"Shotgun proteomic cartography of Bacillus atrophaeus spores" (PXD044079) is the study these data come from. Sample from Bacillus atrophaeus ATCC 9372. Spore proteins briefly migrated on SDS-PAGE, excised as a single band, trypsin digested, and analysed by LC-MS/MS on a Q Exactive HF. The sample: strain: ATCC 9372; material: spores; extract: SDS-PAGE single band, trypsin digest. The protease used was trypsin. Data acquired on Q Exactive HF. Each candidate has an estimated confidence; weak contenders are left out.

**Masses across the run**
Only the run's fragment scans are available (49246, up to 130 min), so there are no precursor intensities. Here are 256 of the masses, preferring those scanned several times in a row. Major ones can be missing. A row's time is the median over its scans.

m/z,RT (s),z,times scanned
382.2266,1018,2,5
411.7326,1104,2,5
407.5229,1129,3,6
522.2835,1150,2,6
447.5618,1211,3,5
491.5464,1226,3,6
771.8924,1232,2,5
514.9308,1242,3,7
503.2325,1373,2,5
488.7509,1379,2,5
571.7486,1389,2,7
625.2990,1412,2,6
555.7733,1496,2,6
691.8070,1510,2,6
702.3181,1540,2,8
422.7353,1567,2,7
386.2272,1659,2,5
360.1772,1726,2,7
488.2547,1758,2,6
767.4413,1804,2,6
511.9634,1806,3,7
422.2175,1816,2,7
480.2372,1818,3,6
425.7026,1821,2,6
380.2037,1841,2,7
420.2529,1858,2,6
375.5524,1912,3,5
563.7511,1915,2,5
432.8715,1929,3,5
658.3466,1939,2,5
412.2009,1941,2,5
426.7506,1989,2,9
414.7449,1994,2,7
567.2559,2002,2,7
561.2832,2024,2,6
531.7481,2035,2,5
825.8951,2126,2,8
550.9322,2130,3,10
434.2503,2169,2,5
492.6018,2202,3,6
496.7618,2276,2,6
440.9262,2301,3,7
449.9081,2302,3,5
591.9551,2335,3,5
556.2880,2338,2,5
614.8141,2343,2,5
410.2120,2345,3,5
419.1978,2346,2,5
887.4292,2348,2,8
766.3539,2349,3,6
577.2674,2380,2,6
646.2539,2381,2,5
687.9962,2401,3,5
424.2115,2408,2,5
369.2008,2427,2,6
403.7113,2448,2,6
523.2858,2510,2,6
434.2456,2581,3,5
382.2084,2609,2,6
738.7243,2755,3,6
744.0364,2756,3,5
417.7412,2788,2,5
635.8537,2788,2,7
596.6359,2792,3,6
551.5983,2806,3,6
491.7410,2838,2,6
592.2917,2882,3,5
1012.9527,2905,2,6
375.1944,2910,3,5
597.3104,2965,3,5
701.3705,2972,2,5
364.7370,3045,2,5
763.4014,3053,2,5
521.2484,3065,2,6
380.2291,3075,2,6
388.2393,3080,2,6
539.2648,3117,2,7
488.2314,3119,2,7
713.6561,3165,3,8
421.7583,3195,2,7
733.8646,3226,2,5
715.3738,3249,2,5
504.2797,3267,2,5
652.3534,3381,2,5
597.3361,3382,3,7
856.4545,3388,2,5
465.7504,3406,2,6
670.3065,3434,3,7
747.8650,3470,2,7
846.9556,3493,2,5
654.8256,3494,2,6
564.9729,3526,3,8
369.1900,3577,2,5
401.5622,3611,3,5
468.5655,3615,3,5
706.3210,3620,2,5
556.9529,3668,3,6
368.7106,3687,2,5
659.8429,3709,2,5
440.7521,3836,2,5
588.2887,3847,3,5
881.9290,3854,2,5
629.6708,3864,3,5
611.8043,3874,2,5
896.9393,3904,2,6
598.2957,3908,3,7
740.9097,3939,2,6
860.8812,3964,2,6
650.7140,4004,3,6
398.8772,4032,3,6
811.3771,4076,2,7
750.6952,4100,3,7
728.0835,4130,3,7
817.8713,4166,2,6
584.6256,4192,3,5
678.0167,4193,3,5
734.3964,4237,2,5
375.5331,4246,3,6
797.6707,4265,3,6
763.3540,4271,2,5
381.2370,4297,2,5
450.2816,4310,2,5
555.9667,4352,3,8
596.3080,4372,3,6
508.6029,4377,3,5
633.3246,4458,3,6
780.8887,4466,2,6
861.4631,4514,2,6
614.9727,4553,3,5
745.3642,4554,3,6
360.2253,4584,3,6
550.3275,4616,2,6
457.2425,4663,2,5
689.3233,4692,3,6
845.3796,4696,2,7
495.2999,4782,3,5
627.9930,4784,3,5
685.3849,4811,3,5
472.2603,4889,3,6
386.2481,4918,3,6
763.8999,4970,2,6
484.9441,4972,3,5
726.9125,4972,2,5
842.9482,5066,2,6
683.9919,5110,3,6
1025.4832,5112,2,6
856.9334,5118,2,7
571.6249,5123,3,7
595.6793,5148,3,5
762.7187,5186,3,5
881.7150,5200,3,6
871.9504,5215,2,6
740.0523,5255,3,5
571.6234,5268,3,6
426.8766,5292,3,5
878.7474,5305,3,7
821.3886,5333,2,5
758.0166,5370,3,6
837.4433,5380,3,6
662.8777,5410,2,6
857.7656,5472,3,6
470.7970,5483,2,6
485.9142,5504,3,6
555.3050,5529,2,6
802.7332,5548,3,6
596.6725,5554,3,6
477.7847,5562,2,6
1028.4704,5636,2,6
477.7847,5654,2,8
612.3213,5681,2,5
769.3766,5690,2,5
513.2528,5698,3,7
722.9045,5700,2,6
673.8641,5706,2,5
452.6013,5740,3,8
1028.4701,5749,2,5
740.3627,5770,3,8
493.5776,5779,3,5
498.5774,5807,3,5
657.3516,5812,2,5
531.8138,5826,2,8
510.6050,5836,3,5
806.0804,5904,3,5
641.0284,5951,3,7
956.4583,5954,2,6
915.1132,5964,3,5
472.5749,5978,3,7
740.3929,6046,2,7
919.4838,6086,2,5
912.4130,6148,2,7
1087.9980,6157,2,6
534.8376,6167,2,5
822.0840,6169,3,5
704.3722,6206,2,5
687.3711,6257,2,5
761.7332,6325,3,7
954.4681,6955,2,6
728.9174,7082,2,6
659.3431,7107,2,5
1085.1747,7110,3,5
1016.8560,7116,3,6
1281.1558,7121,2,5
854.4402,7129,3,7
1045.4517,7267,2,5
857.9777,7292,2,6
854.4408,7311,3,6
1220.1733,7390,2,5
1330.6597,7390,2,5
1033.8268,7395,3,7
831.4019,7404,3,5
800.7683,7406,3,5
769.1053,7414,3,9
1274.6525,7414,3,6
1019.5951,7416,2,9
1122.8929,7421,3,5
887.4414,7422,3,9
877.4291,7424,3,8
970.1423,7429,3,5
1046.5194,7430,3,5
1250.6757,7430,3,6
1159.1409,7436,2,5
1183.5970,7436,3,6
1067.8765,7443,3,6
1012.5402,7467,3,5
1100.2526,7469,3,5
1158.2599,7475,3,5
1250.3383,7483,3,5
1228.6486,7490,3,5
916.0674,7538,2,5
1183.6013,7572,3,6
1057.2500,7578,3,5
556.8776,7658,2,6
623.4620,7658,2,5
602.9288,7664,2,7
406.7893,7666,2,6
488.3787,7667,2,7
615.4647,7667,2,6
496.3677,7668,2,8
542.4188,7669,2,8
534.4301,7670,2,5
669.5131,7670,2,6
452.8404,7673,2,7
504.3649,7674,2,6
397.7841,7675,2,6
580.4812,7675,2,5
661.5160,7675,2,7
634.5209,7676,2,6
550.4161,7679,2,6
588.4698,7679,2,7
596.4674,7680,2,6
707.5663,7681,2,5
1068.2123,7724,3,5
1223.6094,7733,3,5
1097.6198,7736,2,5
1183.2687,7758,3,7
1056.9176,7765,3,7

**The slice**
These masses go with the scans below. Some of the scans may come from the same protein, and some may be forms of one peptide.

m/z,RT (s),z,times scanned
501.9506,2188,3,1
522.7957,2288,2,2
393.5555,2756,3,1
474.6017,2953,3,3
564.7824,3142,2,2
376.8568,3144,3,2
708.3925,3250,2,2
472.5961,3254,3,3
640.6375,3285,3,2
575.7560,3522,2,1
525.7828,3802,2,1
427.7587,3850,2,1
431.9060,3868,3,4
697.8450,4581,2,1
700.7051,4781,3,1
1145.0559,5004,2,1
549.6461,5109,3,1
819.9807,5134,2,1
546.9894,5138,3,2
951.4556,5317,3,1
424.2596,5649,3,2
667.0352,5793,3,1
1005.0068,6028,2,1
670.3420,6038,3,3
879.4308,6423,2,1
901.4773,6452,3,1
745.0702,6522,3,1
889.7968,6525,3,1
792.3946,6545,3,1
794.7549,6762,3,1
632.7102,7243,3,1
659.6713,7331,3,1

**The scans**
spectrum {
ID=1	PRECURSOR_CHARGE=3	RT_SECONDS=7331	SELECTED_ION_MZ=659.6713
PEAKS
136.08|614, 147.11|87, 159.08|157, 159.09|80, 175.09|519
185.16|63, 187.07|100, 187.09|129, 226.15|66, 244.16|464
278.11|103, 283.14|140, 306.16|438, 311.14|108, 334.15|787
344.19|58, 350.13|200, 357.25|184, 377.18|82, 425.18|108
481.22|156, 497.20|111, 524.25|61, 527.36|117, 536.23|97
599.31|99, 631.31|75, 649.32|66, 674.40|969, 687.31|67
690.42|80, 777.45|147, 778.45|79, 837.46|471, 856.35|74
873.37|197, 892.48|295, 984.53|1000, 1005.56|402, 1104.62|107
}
Top hit: DAYFYNVVLDSYGILPK
Confidence: firm
Peaks accounted for: 147.11 = y1 | 244.16 = y2 | 357.25 = y3 | 527.36 = y5 | 690.42 = y6 | 777.45 = y7 | 892.48 = y8 | 1005.56 = y9 | 1104.62 = y10 | 187.07 = b2 | 350.13 = b3 | 497.20 = b4 | 873.37 = b7 | 226.15 = y2-18 | 856.35 = b7-17 | 159.08 = a2 | 377.18 = internal YNV | 425.18 = internal FYN | 524.25 = internal FYNV | 136.08 = imm Y
Looks chimeric with: FWFYPVFVGR, charge 2, m/z 659.34; its peaks: 334.15 = b2 | 481.22 = b3 | 674.40 = y6 | 837.46 = y7 | 984.53 = y8

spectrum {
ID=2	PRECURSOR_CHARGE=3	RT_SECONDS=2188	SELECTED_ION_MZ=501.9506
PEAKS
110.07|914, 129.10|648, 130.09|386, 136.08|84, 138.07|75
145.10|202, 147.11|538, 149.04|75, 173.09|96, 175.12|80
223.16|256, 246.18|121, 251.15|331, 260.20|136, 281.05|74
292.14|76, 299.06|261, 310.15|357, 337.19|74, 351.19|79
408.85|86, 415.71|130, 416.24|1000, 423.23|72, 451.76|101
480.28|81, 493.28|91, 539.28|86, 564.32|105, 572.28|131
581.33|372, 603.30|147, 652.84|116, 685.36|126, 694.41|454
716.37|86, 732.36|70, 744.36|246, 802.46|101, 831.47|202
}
Top hit: HLIEAHEGKIEVK at M+1
Confidence: firm
Peaks accounted for: 147.11 = y1 | 246.18 = y2 | 802.46 = y7 | 251.15 = b2 | 493.28 = b4 | 564.32 = b5 | 351.19 = b6^2 | 415.71 = b7^2 | 129.10 = y1-18 | 130.09 = y1-17 | 223.16 = a2 | 110.07 = imm H

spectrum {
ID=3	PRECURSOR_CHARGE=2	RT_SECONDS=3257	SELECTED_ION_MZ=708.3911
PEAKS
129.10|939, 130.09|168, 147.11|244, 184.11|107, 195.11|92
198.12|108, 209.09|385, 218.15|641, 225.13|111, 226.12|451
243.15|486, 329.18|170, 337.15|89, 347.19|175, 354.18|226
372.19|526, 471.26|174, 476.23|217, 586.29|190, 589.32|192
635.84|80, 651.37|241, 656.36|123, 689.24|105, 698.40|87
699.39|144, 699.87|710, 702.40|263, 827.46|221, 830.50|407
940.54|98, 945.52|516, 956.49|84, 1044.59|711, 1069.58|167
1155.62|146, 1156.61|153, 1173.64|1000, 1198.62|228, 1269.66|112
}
Top hit: NKEVDKLLEEAK
Confidence: firm
Peaks accounted for: 147.11 = y1 | 218.15 = y2 | 347.19 = y3 | 476.23 = y4 | 589.32 = y5 | 702.40 = y6 | 830.50 = y7 | 945.52 = y8 | 1044.59 = y9 | 1173.64 = y10 | 651.37 = y11^2 | 243.15 = b2 | 372.19 = b3 | 471.26 = b4 | 586.29 = b5 | 827.46 = b7 | 940.54 = b8 | 1069.58 = b9 | 1198.62 = b10 | 1269.66 = b11 | 129.10 = y1-18 | 130.09 = y1-17 | 329.18 = y3-18 | 1155.62 = y10-18 | 1156.61 = y10-17 | 225.13 = b2-18 | 226.12 = b2-17 | 354.18 = b3-18 | 699.39 = precursor-18^2 | 699.87 = precursor-17^2

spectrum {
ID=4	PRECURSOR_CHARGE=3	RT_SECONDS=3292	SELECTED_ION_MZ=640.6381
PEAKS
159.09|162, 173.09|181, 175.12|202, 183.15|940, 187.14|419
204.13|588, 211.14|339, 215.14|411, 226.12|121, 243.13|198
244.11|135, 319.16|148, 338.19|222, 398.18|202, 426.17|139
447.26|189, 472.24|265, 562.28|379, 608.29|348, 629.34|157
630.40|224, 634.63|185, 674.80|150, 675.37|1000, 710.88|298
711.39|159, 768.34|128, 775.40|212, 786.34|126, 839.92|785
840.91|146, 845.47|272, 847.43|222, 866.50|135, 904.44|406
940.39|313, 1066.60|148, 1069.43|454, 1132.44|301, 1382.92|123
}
Top hit: EAGWKDTDGDGILDKDGK
Confidence: good
Peaks accounted for: 204.13 = y2 | 319.16 = y3 | 447.26 = y4 | 562.28 = y5 | 675.37 = y6 | 338.19 = y6^2 | 845.47 = y8 | 674.80 = y13^2 | 1132.44 = b11 | 472.24 = y9-17^2 | 608.29 = y12-18^2 | 426.17 = b4-18 | 173.09 = a2 | 634.63 = precursor-18^3 | 159.09 = imm W

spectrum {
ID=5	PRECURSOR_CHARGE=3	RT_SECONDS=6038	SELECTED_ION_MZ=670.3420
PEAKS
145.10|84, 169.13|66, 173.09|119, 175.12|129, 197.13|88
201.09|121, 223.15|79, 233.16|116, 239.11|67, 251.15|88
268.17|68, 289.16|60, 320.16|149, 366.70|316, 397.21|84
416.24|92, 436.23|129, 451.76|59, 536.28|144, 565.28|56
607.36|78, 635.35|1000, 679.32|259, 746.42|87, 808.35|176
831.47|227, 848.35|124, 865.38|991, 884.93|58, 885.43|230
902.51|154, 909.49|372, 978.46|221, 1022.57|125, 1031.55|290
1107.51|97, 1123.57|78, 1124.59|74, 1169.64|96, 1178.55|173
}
Top hit: HILGDVPVAELGENEFNR
Confidence: firm
Peaks accounted for: 175.12 = y1 | 289.16 = y2 | 436.23 = y3 | 565.28 = y4 | 679.32 = y5 | 808.35 = y6 | 865.38 = y7 | 978.46 = y8 | 1107.51 = y9 | 1178.55 = y10 | 251.15 = b2 | 536.28 = b5 | 635.35 = b6 | 366.70 = b7^2 | 831.47 = b8 | 416.24 = b8^2 | 902.51 = b9 | 451.76 = b9^2 | 1031.55 = b10 | 848.35 = y7-17 | 223.15 = a2 | 169.13 = internal VP-28 | 173.09 = internal AE-28 | 197.13 = internal VP | 201.09 = internal AE | 268.17 = internal PVA | 397.21 = internal PVAE

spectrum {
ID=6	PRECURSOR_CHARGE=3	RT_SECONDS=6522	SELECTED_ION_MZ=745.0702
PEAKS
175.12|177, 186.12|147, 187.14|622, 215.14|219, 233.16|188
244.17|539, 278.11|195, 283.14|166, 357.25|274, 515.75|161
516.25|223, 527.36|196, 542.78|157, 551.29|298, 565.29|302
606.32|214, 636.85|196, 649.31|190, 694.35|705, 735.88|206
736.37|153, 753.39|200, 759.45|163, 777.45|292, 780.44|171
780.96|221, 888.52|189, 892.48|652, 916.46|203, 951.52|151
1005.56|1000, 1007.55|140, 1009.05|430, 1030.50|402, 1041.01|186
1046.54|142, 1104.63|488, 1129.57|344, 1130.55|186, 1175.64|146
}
Relative to scan 1, the neutral mass is about 256.20 Da heavier. Recurring here: scan 1's y2, y3, y5, y7, y8, y9 and y10. Shifted by that mass: that scan's b3 to 606.32 (b5 here), b4 to 753.39 (b6 here), b7 to 1129.57 (b9 here).
Top hit: KKDAYFYNVVLDSYGILPK
Confidence: firm
Peaks accounted for: 244.17 = y2 | 357.25 = y3 | 527.36 = y5 | 777.45 = y7 | 892.48 = y8 | 1005.56 = y9 | 1104.63 = y10 | 606.32 = b5 | 753.39 = b6 | 916.46 = b7 | 1030.50 = b8 | 515.75 = b8^2 | 1129.57 = b9 | 565.29 = b9^2 | 759.45 = y7-18 | 736.37 = b6-17 | 278.11 = internal YN

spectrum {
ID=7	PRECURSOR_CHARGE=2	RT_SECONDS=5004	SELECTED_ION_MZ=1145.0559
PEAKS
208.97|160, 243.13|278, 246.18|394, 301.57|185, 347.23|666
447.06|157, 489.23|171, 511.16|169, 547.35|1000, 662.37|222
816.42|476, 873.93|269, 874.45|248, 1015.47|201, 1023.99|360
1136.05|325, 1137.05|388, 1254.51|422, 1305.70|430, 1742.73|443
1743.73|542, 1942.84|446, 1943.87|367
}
Top hit: LEANDDYYGGRPYLDTVTVK
Confidence: good
Peaks accounted for: 246.18 = y2 | 347.23 = y3 | 547.35 = y5 | 662.37 = y6 | 1305.70 = y12 | 816.42 = y14^2 | 873.93 = y15^2 | 1023.99 = y18^2 | 243.13 = b2 | 1254.51 = b11 | 1015.47 = y18-17^2 | 1136.05 = precursor-18^2 | 489.23 = internal PYLD

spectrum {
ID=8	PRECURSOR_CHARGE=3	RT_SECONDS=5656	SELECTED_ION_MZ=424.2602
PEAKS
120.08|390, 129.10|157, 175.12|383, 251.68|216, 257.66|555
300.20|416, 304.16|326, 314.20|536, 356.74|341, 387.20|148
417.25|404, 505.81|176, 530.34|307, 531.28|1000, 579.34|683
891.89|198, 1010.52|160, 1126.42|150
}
Top hit: LFRLPINIER
Confidence: firm
Peaks accounted for: 175.12 = y1 | 304.16 = y2 | 417.25 = y3 | 531.28 = y4 | 505.81 = y8^2 | 579.34 = y9^2 | 530.34 = b4 | 314.20 = b5^2 | 120.08 = imm F

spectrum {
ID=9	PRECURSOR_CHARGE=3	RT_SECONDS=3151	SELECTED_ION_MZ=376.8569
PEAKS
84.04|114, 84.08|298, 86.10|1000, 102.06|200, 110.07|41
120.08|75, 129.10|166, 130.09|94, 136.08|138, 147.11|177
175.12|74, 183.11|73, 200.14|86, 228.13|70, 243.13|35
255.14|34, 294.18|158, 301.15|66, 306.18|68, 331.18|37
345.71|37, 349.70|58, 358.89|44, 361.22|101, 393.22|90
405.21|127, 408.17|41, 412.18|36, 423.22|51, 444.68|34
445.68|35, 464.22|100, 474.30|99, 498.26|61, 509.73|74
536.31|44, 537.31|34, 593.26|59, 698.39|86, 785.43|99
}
Top hit: KGDYEIEFK
Confidence: firm
Peaks accounted for: 147.11 = y1 | 294.18 = y2 | 423.22 = y3 | 536.31 = y4 | 301.15 = b3 | 464.22 = b4 | 593.26 = b5 | 129.10 = y1-18 | 130.09 = y1-17 | 405.21 = y3-18 | 243.13 = internal EI | 84.04 = imm E-18 | 84.08 = imm K-17 | 86.10 = imm L/I | 102.06 = imm E | 120.08 = imm F | 136.08 = imm Y
Looks chimeric with: LNLSSHISVR, charge 3, m/z 375.88; its peaks: 175.12 = y1 | 228.13 = b2 | 361.22 = y3 | 474.30 = y4 | 698.39 = y6 | 785.43 = y7

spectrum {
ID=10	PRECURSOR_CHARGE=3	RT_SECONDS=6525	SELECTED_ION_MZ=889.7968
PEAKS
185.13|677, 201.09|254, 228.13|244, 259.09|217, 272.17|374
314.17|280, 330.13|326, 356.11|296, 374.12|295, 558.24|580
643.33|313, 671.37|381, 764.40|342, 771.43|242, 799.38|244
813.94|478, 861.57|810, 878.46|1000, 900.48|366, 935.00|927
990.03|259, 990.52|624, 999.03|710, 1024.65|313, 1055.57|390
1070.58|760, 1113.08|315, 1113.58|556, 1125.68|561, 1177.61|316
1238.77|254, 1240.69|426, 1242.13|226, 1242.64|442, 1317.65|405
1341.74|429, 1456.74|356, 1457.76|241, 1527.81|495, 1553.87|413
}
Top hit: LAEEDIQIEVADTGIGIEKEEIPR
Confidence: firm
Peaks accounted for: 272.17 = y2 | 643.33 = y5 | 771.43 = y6 | 900.48 = y7 | 1070.58 = y9 | 1240.69 = y11 | 1341.74 = y12 | 671.37 = y12^2 | 1527.81 = y14 | 764.40 = y14^2 | 813.94 = y15^2 | 878.46 = y16^2 | 935.00 = y17^2 | 999.03 = y18^2 | 1055.57 = y19^2 | 1113.08 = y20^2 | 1177.61 = y21^2 | 1242.13 = y22^2 | 185.13 = b2 | 314.17 = b3 | 558.24 = b5 | 799.38 = b7 | 990.03 = y18-18^2 | 990.52 = y18-17^2 | 201.09 = internal AE | 228.13 = internal GIG | 259.09 = internal EE | 330.13 = internal AEE | 356.11 = internal EED-18 | 374.12 = internal EED | 1113.58 = y20^2 isotope | 1242.64 = y22^2 isotope

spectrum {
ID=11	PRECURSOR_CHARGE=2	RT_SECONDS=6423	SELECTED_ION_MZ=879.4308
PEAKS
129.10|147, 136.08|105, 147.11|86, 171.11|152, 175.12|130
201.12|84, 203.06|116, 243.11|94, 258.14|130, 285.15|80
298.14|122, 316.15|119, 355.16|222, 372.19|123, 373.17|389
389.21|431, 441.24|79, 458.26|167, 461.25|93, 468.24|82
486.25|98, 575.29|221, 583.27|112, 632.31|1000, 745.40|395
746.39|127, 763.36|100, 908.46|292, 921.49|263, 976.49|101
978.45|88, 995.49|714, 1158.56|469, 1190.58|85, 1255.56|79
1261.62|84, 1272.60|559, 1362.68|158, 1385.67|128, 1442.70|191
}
Top hit: SDLGLNYSYIGWNQK
Confidence: firm
Peaks accounted for: 147.11 = y1 | 389.21 = y3 | 575.29 = y4 | 632.31 = y5 | 745.40 = y6 | 908.46 = y7 | 995.49 = y8 | 1158.56 = y9 | 1272.60 = y10 | 1385.67 = y11 | 1442.70 = y12 | 203.06 = b2 | 316.15 = b3 | 373.17 = b4 | 486.25 = b5 | 763.36 = b7 | 129.10 = y1-18 | 258.14 = y2-17 | 372.19 = y3-17 | 978.45 = y8-17 | 1255.56 = y10-17 | 298.14 = b3-18 | 355.16 = b4-18 | 468.24 = b5-18 | 583.27 = b6-17 | 458.26 = a5 | 171.11 = internal LG | 243.11 = internal NQ | 285.15 = internal GLN | 136.08 = imm Y

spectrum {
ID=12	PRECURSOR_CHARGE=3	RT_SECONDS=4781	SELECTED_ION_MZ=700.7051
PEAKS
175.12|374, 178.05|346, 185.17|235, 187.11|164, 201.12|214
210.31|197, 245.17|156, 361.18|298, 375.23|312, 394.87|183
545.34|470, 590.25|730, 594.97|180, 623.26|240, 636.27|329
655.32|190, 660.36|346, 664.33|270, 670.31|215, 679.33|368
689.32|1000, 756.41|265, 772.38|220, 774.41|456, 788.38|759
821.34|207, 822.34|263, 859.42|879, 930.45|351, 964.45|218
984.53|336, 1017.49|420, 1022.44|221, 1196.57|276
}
Top hit: VIKEAGSALDVSAAVVNDEGR
Confidence: firm
Peaks accounted for: 175.12 = y1 | 361.18 = y3 | 590.25 = y5 | 689.32 = y6 | 788.38 = y7 | 859.42 = y8 | 930.45 = y9 | 1017.49 = y10 | 756.41 = b8 | 984.53 = b10 | 664.33 = y13-17^2 | 185.17 = a2 | 187.11 = internal VS

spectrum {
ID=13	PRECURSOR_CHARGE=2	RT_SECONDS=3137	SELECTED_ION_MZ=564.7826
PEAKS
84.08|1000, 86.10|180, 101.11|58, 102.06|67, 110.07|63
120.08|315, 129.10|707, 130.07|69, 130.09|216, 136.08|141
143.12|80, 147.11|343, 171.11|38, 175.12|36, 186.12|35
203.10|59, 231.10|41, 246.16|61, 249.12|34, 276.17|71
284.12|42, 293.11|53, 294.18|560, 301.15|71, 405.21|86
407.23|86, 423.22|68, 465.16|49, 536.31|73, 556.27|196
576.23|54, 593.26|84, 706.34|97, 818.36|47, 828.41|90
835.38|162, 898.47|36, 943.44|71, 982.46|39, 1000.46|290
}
The same neutral mass as scan 9, in a different charge state and at about the same time. Shared peaks include that scan's b3, b5, y1, y2, y3 and y4.
Top hit: KGDYEIEFK
Confidence: firm
Peaks accounted for: 147.11 = y1 | 294.18 = y2 | 423.22 = y3 | 536.31 = y4 | 828.41 = y6 | 943.44 = y7 | 1000.46 = y8 | 186.12 = b2 | 301.15 = b3 | 593.26 = b5 | 706.34 = b6 | 835.38 = b7 | 982.46 = b8 | 129.10 = y1-18 | 130.09 = y1-17 | 276.17 = y2-18 | 405.21 = y3-18 | 284.12 = b3-17 | 576.23 = b5-17 | 818.36 = b7-17 | 101.11 = a1 | 556.27 = precursor-17^2 | 293.11 = internal YE | 465.16 = internal GDYE | 84.08 = imm K-17 | 86.10 = imm L/I | 102.06 = imm E | 120.08 = imm F | 136.08 = imm Y

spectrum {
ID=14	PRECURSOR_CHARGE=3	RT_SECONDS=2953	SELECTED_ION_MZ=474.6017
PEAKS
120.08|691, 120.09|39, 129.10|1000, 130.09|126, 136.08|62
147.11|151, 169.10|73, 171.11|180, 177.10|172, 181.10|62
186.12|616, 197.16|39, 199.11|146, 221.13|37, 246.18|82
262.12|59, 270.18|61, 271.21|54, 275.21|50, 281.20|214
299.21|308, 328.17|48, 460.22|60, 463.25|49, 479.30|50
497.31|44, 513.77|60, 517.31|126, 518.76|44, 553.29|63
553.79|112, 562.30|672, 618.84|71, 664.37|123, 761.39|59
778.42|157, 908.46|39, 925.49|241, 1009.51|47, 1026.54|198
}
Top hit: GKIPTFNFNQKK
Confidence: firm
Peaks accounted for: 147.11 = y1 | 275.21 = y2 | 517.31 = y4 | 664.37 = y5 | 778.42 = y6 | 925.49 = y7 | 463.25 = y7^2 | 1026.54 = y8 | 513.77 = y8^2 | 562.30 = y9^2 | 618.84 = y10^2 | 186.12 = b2 | 299.21 = b3 | 497.31 = b5 | 129.10 = y1-18 | 130.09 = y1-17 | 761.39 = y6-17 | 908.46 = y7-17 | 1009.51 = y8-17 | 553.29 = y9-18^2 | 553.79 = y9-17^2 | 169.10 = b2-17 | 281.20 = b3-18 | 479.30 = b5-18 | 271.21 = a3 | 171.11 = internal PT-28 | 181.10 = internal PT-18 | 199.11 = internal PT | 262.12 = internal FN | 460.22 = internal PTFN | 120.08 = imm F

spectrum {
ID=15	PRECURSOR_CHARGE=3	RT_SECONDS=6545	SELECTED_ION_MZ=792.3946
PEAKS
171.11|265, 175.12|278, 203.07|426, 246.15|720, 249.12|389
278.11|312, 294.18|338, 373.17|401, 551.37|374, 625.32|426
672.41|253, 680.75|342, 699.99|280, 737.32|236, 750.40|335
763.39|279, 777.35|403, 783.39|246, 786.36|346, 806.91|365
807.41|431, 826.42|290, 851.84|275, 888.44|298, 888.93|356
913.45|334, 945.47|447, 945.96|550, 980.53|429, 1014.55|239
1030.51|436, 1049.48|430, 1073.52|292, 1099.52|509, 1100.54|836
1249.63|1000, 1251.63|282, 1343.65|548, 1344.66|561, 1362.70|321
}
Against scan 11, this peptide measures about 617.31 Da heavier. Shared peaks include that scan's b2 and b4. Shifted by that mass: scan 11's y5 to 1249.63 (y10 here), y6 to 1362.70 (y11 here).
Top hit: SDLGLNYSYIGWNQKNDLFK
Confidence: firm
Peaks accounted for: 294.18 = y2 | 1249.63 = y10 | 625.32 = y10^2 | 1362.70 = y11 | 763.39 = y12^2 | 806.91 = y13^2 | 888.44 = y14^2 | 945.47 = y15^2 | 1030.51 = y17^2 | 203.07 = b2 | 373.17 = b4 | 807.41 = y13^2 isotope

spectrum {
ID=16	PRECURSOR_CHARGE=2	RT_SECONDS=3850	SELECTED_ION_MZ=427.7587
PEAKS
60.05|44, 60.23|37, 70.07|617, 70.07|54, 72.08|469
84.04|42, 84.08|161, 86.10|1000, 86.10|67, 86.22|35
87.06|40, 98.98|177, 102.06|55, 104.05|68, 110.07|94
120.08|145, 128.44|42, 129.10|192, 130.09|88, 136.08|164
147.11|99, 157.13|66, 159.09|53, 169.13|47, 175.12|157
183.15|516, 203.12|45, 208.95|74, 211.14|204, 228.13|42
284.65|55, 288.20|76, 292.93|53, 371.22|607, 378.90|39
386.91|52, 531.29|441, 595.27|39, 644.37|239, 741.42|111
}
Against scan 8, this peptide measures about 416.26 Da lighter. Recurring here: that scan's y1 and y4. Moved by the same mass, divided by the ion's charge: that scan's y9^2 to 371.22 (y6^2 here).
Top hit: LPINIER
Confidence: good
Peaks accounted for: 175.12 = y1 | 531.29 = y4 | 644.37 = y5 | 741.42 = y6 | 371.22 = y6^2 | 211.14 = b2 | 183.15 = a2 | 228.13 = internal IN | 70.07 = imm P | 84.04 = imm E-18 | 86.10 = imm L/I | 87.06 = imm N | 102.06 = imm E

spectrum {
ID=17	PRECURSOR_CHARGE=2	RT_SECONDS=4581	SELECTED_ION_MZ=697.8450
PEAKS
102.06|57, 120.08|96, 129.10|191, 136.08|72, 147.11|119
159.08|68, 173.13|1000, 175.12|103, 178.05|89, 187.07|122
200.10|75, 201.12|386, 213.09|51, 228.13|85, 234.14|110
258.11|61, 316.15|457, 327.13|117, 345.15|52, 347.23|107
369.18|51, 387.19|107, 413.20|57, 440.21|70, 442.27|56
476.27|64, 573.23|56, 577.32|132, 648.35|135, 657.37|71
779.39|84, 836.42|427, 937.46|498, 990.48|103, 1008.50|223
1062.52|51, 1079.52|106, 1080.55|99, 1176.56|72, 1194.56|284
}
Top hit: SIDAATGMATELSK
Confidence: firm
Peaks accounted for: 147.11 = y1 | 234.14 = y2 | 347.23 = y3 | 476.27 = y4 | 577.32 = y5 | 648.35 = y6 | 779.39 = y7 | 836.42 = y8 | 937.46 = y9 | 1008.50 = y10 | 1079.52 = y11 | 1194.56 = y12 | 201.12 = b2 | 316.15 = b3 | 387.19 = b4 | 129.10 = y1-18 | 990.48 = y10-18 | 1062.52 = y11-17 | 1176.56 = y12-18 | 369.18 = b4-18 | 440.21 = b5-18 | 173.13 = a2 | 159.08 = internal TG | 187.07 = internal DA | 258.11 = internal DAA | 102.06 = imm E

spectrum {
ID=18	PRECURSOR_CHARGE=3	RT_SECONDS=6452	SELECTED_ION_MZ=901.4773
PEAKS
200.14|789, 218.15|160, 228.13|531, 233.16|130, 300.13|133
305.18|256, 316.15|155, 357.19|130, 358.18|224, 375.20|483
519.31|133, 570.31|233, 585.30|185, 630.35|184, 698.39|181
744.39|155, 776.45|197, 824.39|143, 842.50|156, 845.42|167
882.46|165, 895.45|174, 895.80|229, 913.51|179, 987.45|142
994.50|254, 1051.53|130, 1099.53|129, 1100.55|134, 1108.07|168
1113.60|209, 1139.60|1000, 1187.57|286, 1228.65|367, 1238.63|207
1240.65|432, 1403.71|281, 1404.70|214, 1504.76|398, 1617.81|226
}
Top hit: QVFLNLANNALTYTPEHGTVTISAK
Confidence: firm
Peaks accounted for: 218.15 = y2 | 305.18 = y3 | 519.31 = y5 | 776.45 = y8 | 913.51 = y9 | 1139.60 = y11 | 570.31 = y11^2 | 1240.65 = y12 | 1403.71 = y13 | 1504.76 = y14 | 994.50 = y19^2 | 1108.07 = y21^2 | 228.13 = b2 | 375.20 = b3 | 357.19 = b3-18 | 358.18 = b3-17 | 585.30 = b5-17 | 698.39 = b6-17 | 200.14 = a2 | 895.80 = precursor-17^3 | 300.13 = internal ANN

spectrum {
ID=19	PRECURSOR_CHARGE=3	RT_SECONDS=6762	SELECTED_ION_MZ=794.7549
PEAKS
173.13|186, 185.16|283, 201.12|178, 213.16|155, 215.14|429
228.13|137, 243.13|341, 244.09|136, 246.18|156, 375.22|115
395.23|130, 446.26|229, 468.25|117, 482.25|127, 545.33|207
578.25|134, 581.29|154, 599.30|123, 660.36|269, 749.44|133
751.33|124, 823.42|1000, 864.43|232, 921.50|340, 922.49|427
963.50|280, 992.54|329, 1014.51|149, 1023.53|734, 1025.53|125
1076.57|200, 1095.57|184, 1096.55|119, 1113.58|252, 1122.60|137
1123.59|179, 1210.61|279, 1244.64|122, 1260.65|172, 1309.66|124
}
Top hit: EIINEIDKSAFVTVYDVAEVK
Confidence: firm
Peaks accounted for: 246.18 = y2 | 375.22 = y3 | 446.26 = y4 | 545.33 = y5 | 660.36 = y6 | 823.42 = y7 | 922.49 = y8 | 1023.53 = y9 | 1122.60 = y10 | 243.13 = b2 | 599.30 = b5 | 1113.58 = b10 | 1260.65 = b11 | 581.29 = b5-18 | 1095.57 = b10-18 | 1096.55 = b10-17 | 215.14 = a2 | 173.13 = internal VT-28 | 201.12 = internal VT | 228.13 = internal IN | 244.09 = internal NE

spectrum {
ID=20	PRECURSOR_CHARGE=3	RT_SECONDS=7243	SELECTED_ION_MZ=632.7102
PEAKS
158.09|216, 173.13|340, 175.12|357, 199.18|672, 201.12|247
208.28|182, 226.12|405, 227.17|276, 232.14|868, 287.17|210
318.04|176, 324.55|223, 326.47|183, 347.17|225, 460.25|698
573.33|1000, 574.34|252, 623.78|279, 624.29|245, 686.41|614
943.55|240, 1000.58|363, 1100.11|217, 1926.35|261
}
Top hit: LLTVIENIGSGLILIDGR
Confidence: firm
Peaks accounted for: 175.12 = y1 | 232.14 = y2 | 347.17 = y3 | 460.25 = y4 | 573.33 = y5 | 287.17 = y5^2 | 686.41 = y6 | 943.55 = y9 | 1000.58 = y10 | 227.17 = b2 | 158.09 = y1-17 | 199.18 = a2 | 173.13 = internal TV-28 | 201.12 = internal TV

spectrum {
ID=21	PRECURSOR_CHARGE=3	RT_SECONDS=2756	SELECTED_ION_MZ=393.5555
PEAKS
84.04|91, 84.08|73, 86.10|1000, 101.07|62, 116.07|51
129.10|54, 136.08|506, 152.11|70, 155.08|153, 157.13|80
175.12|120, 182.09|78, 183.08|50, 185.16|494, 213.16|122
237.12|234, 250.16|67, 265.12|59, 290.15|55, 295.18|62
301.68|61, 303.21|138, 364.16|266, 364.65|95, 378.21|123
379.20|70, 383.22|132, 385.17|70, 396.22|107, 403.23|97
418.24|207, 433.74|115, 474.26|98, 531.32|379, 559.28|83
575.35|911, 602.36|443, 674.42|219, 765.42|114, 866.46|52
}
Top hit: QALTYALDRK
Confidence: firm
Peaks accounted for: 303.21 = y2 | 152.11 = y2^2 | 418.24 = y3 | 531.32 = y4 | 602.36 = y5 | 301.68 = y5^2 | 765.42 = y6 | 383.22 = y6^2 | 866.46 = y7 | 433.74 = y7^2 | 129.10 = y1-18 | 182.09 = b2-18 | 183.08 = b2-17 | 295.18 = b3-18 | 396.22 = b4-18 | 559.28 = b5-18 | 101.07 = a1 | 237.12 = internal TY-28 | 265.12 = internal TY | 84.04 = imm Q-17 | 84.08 = imm K-17 | 86.10 = imm L/I | 136.08 = imm Y

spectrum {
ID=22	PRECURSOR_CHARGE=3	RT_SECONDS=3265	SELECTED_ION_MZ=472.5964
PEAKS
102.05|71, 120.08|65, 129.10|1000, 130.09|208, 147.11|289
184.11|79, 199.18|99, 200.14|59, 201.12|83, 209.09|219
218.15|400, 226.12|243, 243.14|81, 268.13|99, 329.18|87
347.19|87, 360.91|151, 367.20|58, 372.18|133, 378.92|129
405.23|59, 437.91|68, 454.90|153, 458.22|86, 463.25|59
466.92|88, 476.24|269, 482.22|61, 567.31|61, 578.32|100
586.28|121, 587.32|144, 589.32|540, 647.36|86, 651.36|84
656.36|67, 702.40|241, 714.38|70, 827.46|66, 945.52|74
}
The same neutral mass as scan 3, in a different charge state and at about the same time. Shared peaks include that scan's y1, y2, y3, y4, y5, y6, y8 and y11^2.
Top hit: NKEVDKLLEEAK
Confidence: firm
Peaks accounted for: 147.11 = y1 | 218.15 = y2 | 347.19 = y3 | 476.24 = y4 | 589.32 = y5 | 702.40 = y6 | 945.52 = y8 | 587.32 = y10^2 | 651.36 = y11^2 | 372.18 = b3 | 586.28 = b5 | 714.38 = b6 | 827.46 = b7 | 129.10 = y1-18 | 130.09 = y1-17 | 200.14 = y2-18 | 201.12 = y2-17 | 329.18 = y3-18 | 458.22 = y4-18 | 578.32 = y10-18^2 | 226.12 = b2-17 | 405.23 = b7-18^2 | 466.92 = precursor-17^3 | 102.05 = imm E

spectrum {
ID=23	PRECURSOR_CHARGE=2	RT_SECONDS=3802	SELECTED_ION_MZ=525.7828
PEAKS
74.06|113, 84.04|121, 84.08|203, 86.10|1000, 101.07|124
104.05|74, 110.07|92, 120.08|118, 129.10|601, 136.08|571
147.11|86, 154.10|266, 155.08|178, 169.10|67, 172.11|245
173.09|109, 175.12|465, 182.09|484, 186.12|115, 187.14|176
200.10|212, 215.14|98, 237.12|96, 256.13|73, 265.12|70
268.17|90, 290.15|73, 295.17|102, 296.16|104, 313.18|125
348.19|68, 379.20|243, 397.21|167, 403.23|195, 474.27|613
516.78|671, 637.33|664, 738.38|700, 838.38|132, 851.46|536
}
Relative to scan 21, this peptide measures about 128.09 Da lighter. Moved by the same mass: that scan's y2 to 175.12 (y1 here), y3 to 290.15 (y2 here), y4 to 403.23 (y3 here), y5 to 474.27 (y4 here), y6 to 637.33 (y5 here).
Top hit: QALTYALDR
Confidence: firm
Peaks accounted for: 175.12 = y1 | 290.15 = y2 | 403.23 = y3 | 474.27 = y4 | 637.33 = y5 | 738.38 = y6 | 851.46 = y7 | 200.10 = b2 | 313.18 = b3 | 182.09 = b2-18 | 295.17 = b3-18 | 296.16 = b3-17 | 397.21 = b4-17 | 101.07 = a1 | 172.11 = a2 | 516.78 = precursor-18^2 | 187.14 = internal LT-28 | 215.14 = internal LT | 237.12 = internal TY-28 | 265.12 = internal TY | 74.06 = imm T | 84.04 = imm Q-17 | 86.10 = imm L/I | 136.08 = imm Y

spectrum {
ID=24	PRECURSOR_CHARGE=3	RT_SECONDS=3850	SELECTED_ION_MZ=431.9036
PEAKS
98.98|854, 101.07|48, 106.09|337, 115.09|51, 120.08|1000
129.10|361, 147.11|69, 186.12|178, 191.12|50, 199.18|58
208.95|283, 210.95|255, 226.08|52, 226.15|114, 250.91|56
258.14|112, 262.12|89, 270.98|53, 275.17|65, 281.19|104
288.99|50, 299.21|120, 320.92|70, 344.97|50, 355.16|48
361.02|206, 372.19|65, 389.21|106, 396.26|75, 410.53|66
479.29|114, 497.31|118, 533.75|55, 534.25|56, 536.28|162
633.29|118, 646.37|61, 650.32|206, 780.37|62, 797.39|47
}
Relative to scan 14, the neutral mass is about 128.09 Da lighter. Shared peaks include scan 14's b2, b3, b5 and y1. Moved by the same mass: scan 14's y4 to 389.21 (y3 here), y5 to 536.28 (y4 here), y6 to 650.32 (y5 here), y7 to 797.39 (y6 here).
Top hit: GKIPTFNFNQK
Confidence: firm
Peaks accounted for: 147.11 = y1 | 275.17 = y2 | 389.21 = y3 | 536.28 = y4 | 650.32 = y5 | 797.39 = y6 | 186.12 = b2 | 299.21 = b3 | 396.26 = b4 | 497.31 = b5 | 129.10 = y1-18 | 258.14 = y2-17 | 372.19 = y3-17 | 633.29 = y5-17 | 780.37 = y6-17 | 281.19 = b3-18 | 479.29 = b5-18 | 262.12 = internal FN | 101.07 = imm Q | 120.08 = imm F

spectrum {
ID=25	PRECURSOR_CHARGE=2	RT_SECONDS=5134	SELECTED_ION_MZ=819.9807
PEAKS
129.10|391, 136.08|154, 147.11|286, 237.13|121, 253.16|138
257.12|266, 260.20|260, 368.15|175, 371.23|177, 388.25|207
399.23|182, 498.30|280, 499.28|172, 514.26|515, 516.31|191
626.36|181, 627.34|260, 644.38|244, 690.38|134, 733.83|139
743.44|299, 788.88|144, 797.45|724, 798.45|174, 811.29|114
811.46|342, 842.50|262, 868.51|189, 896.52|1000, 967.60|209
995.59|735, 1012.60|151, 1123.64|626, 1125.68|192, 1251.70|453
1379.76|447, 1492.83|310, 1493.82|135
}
Top hit: IREDLAVVVQQQLK
Confidence: firm
Peaks accounted for: 147.11 = y1 | 260.20 = y2 | 388.25 = y3 | 516.31 = y4 | 644.38 = y5 | 743.44 = y6 | 842.50 = y7 | 1012.60 = y9 | 1125.68 = y10 | 399.23 = b3 | 514.26 = b4 | 627.34 = b5 | 797.45 = b7 | 896.52 = b8 | 995.59 = b9 | 498.30 = b9^2 | 1123.64 = b10 | 1251.70 = b11 | 626.36 = b11^2 | 1379.76 = b12 | 690.38 = b12^2 | 1492.83 = b13 | 129.10 = y1-18 | 371.23 = y3-17 | 499.28 = y4-17 | 253.16 = b2-17 | 811.46 = precursor-17^2 | 257.12 = internal QQ

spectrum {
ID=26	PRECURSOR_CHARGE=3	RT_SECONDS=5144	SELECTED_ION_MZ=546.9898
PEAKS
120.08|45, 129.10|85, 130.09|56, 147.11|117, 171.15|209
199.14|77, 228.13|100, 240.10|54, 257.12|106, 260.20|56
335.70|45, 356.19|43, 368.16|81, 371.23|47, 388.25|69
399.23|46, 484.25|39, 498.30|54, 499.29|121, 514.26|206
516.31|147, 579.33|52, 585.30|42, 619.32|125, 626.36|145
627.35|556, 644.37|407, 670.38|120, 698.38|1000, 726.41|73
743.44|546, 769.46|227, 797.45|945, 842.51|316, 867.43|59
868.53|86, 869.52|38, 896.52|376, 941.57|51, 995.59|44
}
Same neutral mass as scan 25, in a different charge state and at about the same time. The peaks in common include that scan's b11^2, y1, y2, y3, y4, y5, y6 and y7.
Top hit: IREDLAVVVQQQLK
Confidence: firm
Peaks accounted for: 147.11 = y1 | 260.20 = y2 | 388.25 = y3 | 516.31 = y4 | 644.37 = y5 | 743.44 = y6 | 842.51 = y7 | 941.57 = y8 | 514.26 = b4 | 627.35 = b5 | 698.38 = b6 | 797.45 = b7 | 896.52 = b8 | 995.59 = b9 | 498.30 = b9^2 | 626.36 = b11^2 | 129.10 = y1-18 | 130.09 = y1-17 | 371.23 = y3-17 | 499.29 = y4-17 | 726.41 = y6-17 | 670.38 = a6 | 769.46 = a7 | 171.15 = internal VV-28 | 199.14 = internal VV | 228.13 = internal VQ | 257.12 = internal QQ | 356.19 = internal VQQ | 484.25 = internal VQQQ

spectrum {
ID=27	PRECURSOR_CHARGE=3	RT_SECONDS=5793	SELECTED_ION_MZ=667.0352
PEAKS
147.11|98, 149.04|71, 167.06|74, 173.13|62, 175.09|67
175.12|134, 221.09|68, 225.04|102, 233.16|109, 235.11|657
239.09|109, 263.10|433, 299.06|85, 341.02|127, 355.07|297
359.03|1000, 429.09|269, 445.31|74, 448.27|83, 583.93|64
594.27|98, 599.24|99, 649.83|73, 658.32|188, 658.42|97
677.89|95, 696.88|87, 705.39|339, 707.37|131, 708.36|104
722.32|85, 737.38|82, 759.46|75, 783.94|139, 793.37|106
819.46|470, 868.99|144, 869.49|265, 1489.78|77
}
Top hit: DFVANVSHELKTPITSIK
Confidence: good
Peaks accounted for: 147.11 = y1 | 448.27 = y4 | 759.46 = y7 | 783.94 = y14^2 | 819.46 = y15^2 | 868.99 = y16^2 | 263.10 = b2 | 235.11 = a2 | 869.49 = y16^2 isotope

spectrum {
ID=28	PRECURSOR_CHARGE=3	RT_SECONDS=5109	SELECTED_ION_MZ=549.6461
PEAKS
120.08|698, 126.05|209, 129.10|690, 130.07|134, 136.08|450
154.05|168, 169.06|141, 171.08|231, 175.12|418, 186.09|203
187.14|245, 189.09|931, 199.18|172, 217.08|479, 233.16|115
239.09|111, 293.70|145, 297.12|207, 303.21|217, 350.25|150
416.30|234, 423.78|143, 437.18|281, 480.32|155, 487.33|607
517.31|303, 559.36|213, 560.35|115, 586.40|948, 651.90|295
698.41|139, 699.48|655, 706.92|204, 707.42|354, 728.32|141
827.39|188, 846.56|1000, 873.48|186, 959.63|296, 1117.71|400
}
Top hit: SEQGQGTIFIVALKR
Confidence: firm
Peaks accounted for: 175.12 = y1 | 303.21 = y2 | 416.30 = y3 | 487.33 = y4 | 586.40 = y5 | 293.70 = y5^2 | 699.48 = y6 | 350.25 = y6^2 | 846.56 = y7 | 423.78 = y7^2 | 959.63 = y8 | 480.32 = y8^2 | 1117.71 = y10 | 559.36 = y10^2 | 651.90 = y12^2 | 217.08 = b2 | 706.92 = y13-18^2 | 707.42 = y13-17^2 | 189.09 = a2 | 186.09 = internal QG | 120.08 = imm F

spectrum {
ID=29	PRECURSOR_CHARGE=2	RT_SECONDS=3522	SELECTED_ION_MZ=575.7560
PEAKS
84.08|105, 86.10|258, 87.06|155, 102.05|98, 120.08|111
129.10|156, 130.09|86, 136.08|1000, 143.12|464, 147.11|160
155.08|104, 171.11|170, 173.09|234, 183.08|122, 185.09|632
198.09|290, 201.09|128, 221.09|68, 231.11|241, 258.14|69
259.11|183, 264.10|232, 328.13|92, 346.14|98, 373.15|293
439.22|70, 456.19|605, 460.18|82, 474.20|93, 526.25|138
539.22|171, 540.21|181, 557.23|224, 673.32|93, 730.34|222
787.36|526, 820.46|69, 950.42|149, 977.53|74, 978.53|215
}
Top hit: EAYGGFSYEK
Confidence: firm
Peaks accounted for: 147.11 = y1 | 439.22 = y3 | 526.25 = y4 | 673.32 = y5 | 730.34 = y6 | 787.36 = y7 | 950.42 = y8 | 201.09 = b2 | 129.10 = y1-18 | 130.09 = y1-17 | 258.14 = y2-18 | 183.08 = b2-18 | 346.14 = b3-18 | 460.18 = b5-18 | 102.05 = a1 | 173.09 = a2 | 221.09 = internal YG | 84.08 = imm K-17 | 120.08 = imm F | 136.08 = imm Y

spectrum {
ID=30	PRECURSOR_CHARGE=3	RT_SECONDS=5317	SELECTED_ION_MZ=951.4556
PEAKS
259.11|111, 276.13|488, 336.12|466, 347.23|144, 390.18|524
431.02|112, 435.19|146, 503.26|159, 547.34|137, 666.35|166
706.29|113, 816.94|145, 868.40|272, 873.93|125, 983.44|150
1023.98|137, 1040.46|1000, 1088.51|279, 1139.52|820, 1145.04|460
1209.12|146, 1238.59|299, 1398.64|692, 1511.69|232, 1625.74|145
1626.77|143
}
Top hit: GDYVKLEANDDYYGGRPYLDTVTVK at M+1
Confidence: good
Peaks accounted for: 347.23 = y3 | 547.34 = y5 | 873.93 = y15^2 | 1023.98 = y18^2 | 1088.51 = y19^2 | 1145.04 = y20^2 | 1209.12 = y21^2 | 336.12 = b3 | 435.19 = b4

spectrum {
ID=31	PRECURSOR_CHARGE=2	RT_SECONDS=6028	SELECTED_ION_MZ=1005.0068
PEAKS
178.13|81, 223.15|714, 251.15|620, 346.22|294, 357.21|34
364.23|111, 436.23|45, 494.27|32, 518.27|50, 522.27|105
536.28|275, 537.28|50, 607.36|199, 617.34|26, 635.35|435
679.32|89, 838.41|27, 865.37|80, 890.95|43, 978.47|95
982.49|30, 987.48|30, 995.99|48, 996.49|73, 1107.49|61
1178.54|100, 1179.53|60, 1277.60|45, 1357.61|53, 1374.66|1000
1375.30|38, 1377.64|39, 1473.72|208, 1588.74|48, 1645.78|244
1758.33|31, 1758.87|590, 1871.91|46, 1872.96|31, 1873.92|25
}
Same neutral mass as scan 5, at another charge and at about the same time. Shared peaks include scan 5's b5, b6, y3, y5, y7, y8, y9 and y10.
Top hit: HILGDVPVAELGENEFNR
Confidence: firm
Peaks accounted for: 436.23 = y3 | 679.32 = y5 | 865.37 = y7 | 978.47 = y8 | 1107.49 = y9 | 1178.54 = y10 | 1277.60 = y11 | 1374.66 = y12 | 1473.72 = y13 | 1588.74 = y14 | 1645.78 = y15 | 1758.87 = y16 | 251.15 = b2 | 364.23 = b3 | 536.28 = b5 | 635.35 = b6 | 346.22 = b3-18 | 518.27 = b5-18 | 617.34 = b6-18 | 223.15 = a2 | 607.36 = a6 | 995.99 = precursor-18^2 | 996.49 = precursor-17^2

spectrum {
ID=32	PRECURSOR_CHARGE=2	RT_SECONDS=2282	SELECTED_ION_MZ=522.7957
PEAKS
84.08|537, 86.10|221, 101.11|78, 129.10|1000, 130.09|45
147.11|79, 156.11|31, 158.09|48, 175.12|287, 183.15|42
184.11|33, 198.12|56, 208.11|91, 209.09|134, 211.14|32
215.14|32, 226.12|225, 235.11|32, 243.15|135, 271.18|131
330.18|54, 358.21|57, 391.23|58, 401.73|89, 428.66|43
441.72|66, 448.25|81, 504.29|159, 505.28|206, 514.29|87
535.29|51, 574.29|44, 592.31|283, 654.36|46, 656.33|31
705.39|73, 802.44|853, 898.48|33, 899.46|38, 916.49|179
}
Top hit: KNPIGSGPFK
Confidence: firm
Peaks accounted for: 147.11 = y1 | 391.23 = y3 | 448.25 = y4 | 535.29 = y5 | 592.31 = y6 | 705.39 = y7 | 802.44 = y8 | 401.73 = y8^2 | 916.49 = y9 | 243.15 = b2 | 654.36 = b7 | 898.48 = b9 | 129.10 = y1-18 | 130.09 = y1-17 | 574.29 = y6-18 | 899.46 = y9-17 | 226.12 = b2-17 | 101.11 = a1 | 514.29 = precursor-17^2 | 183.15 = internal PI-28 | 211.14 = internal PI | 84.08 = imm K-17 | 86.10 = imm L/I

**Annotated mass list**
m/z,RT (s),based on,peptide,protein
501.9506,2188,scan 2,HLIEAHEGKIEVK at M+1,histidine kinase (A0ABM5LZR2)
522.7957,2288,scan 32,KNPIGSGPFK,AppA (A0ABM5LVI0)
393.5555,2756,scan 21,QALTYALDRK,AppA (A0ABM5LVI0)
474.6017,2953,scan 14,GKIPTFNFNQKK,AppA (A0ABM5LVI0)
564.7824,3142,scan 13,KGDYEIEFK,AppA (A0ABM5LVI0)
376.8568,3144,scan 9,KGDYEIEFK,AppA (A0ABM5LVI0)
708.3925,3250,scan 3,NKEVDKLLEEAK,AppA (A0ABM5LVI0)
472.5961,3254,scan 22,NKEVDKLLEEAK,AppA (A0ABM5LVI0)
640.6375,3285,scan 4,EAGWKDTDGDGILDKDGK,AppA (A0ABM5LVI0)
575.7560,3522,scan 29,EAYGGFSYEK,YdeO (A0ABN3Z8S4)
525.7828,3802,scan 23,QALTYALDR,AppA (A0ABM5LVI0)
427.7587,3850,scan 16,LPINIER,histidine kinase (A0ABM5LZR2)
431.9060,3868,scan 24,GKIPTFNFNQK,AppA (A0ABM5LVI0)
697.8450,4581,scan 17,SIDAATGMATELSK,histidine kinase (A0ABM5LZR2)
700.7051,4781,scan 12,VIKEAGSALDVSAAVVNDEGR,histidine kinase (A0ABM5LZR2)
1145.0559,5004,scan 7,LEANDDYYGGRPYLDTVTVK,AppA (A0ABM5LVI0)
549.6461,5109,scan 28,SEQGQGTIFIVALKR,histidine kinase (A0ABM5LZR2)
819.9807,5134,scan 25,IREDLAVVVQQQLK,AppA (A0ABM5LVI0)
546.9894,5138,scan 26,IREDLAVVVQQQLK,AppA (A0ABM5LVI0)
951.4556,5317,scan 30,GDYVKLEANDDYYGGRPYLDTVTVK at M+1,AppA (A0ABM5LVI0)
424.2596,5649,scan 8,LFRLPINIER,histidine kinase (A0ABM5LZR2)
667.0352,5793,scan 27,DFVANVSHELKTPITSIK,histidine kinase (A0ABM5LZR2)
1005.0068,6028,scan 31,HILGDVPVAELGENEFNR,AppA (A0ABM5LVI0)
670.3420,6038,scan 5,HILGDVPVAELGENEFNR,AppA (A0ABM5LVI0)
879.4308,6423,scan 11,SDLGLNYSYIGWNQK,AppA (A0ABM5LVI0)
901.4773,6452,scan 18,QVFLNLANNALTYTPEHGTVTISAK,histidine kinase (A0ABM5LZR2)
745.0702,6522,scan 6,KKDAYFYNVVLDSYGILPK,AppA (A0ABM5LVI0)
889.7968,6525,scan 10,LAEEDIQIEVADTGIGIEKEEIPR,histidine kinase (A0ABM5LZR2)
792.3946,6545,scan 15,SDLGLNYSYIGWNQKNDLFK,AppA (A0ABM5LVI0)
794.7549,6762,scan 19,EIINEIDKSAFVTVYDVAEVK,YdeO (A0ABN3Z8S4)
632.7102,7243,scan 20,LLTVIENIGSGLILIDGR,histidine kinase (A0ABM5LZR2)
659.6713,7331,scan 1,DAYFYNVVLDSYGILPK,AppA (A0ABM5LVI0)

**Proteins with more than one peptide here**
- Scans 1, 3, 4, 5, 6, 7, 9, 11, 13, 14, 15, 21, 22, 23, 24, 25, 26, 30, 31 and 32: 16 peptides of AppA (BATR1942_03325, A0ABM5LVI0). These scans cover residues 154-162, 165-211, 218-242, 282-301, 307-316, 344-355, 362-379, 393-406 and 468-479 of its 541 residues.
- Scans 2, 8, 10, 12, 16, 17, 18, 20, 27 and 28: 10 peptides of histidine kinase (BATR1942_12335, A0ABM5LZR2). These scans cover residues 67-87, 182-195, 238-255, 307-316, 355-372, 472-520 and 548-575 of its 578 residues.
- Scans 19 and 29: 2 peptides of YdeO (BATR1942_00235, A0ABN3Z8S4). These scans cover residues 233-242 and 260-280 of its 290 residues.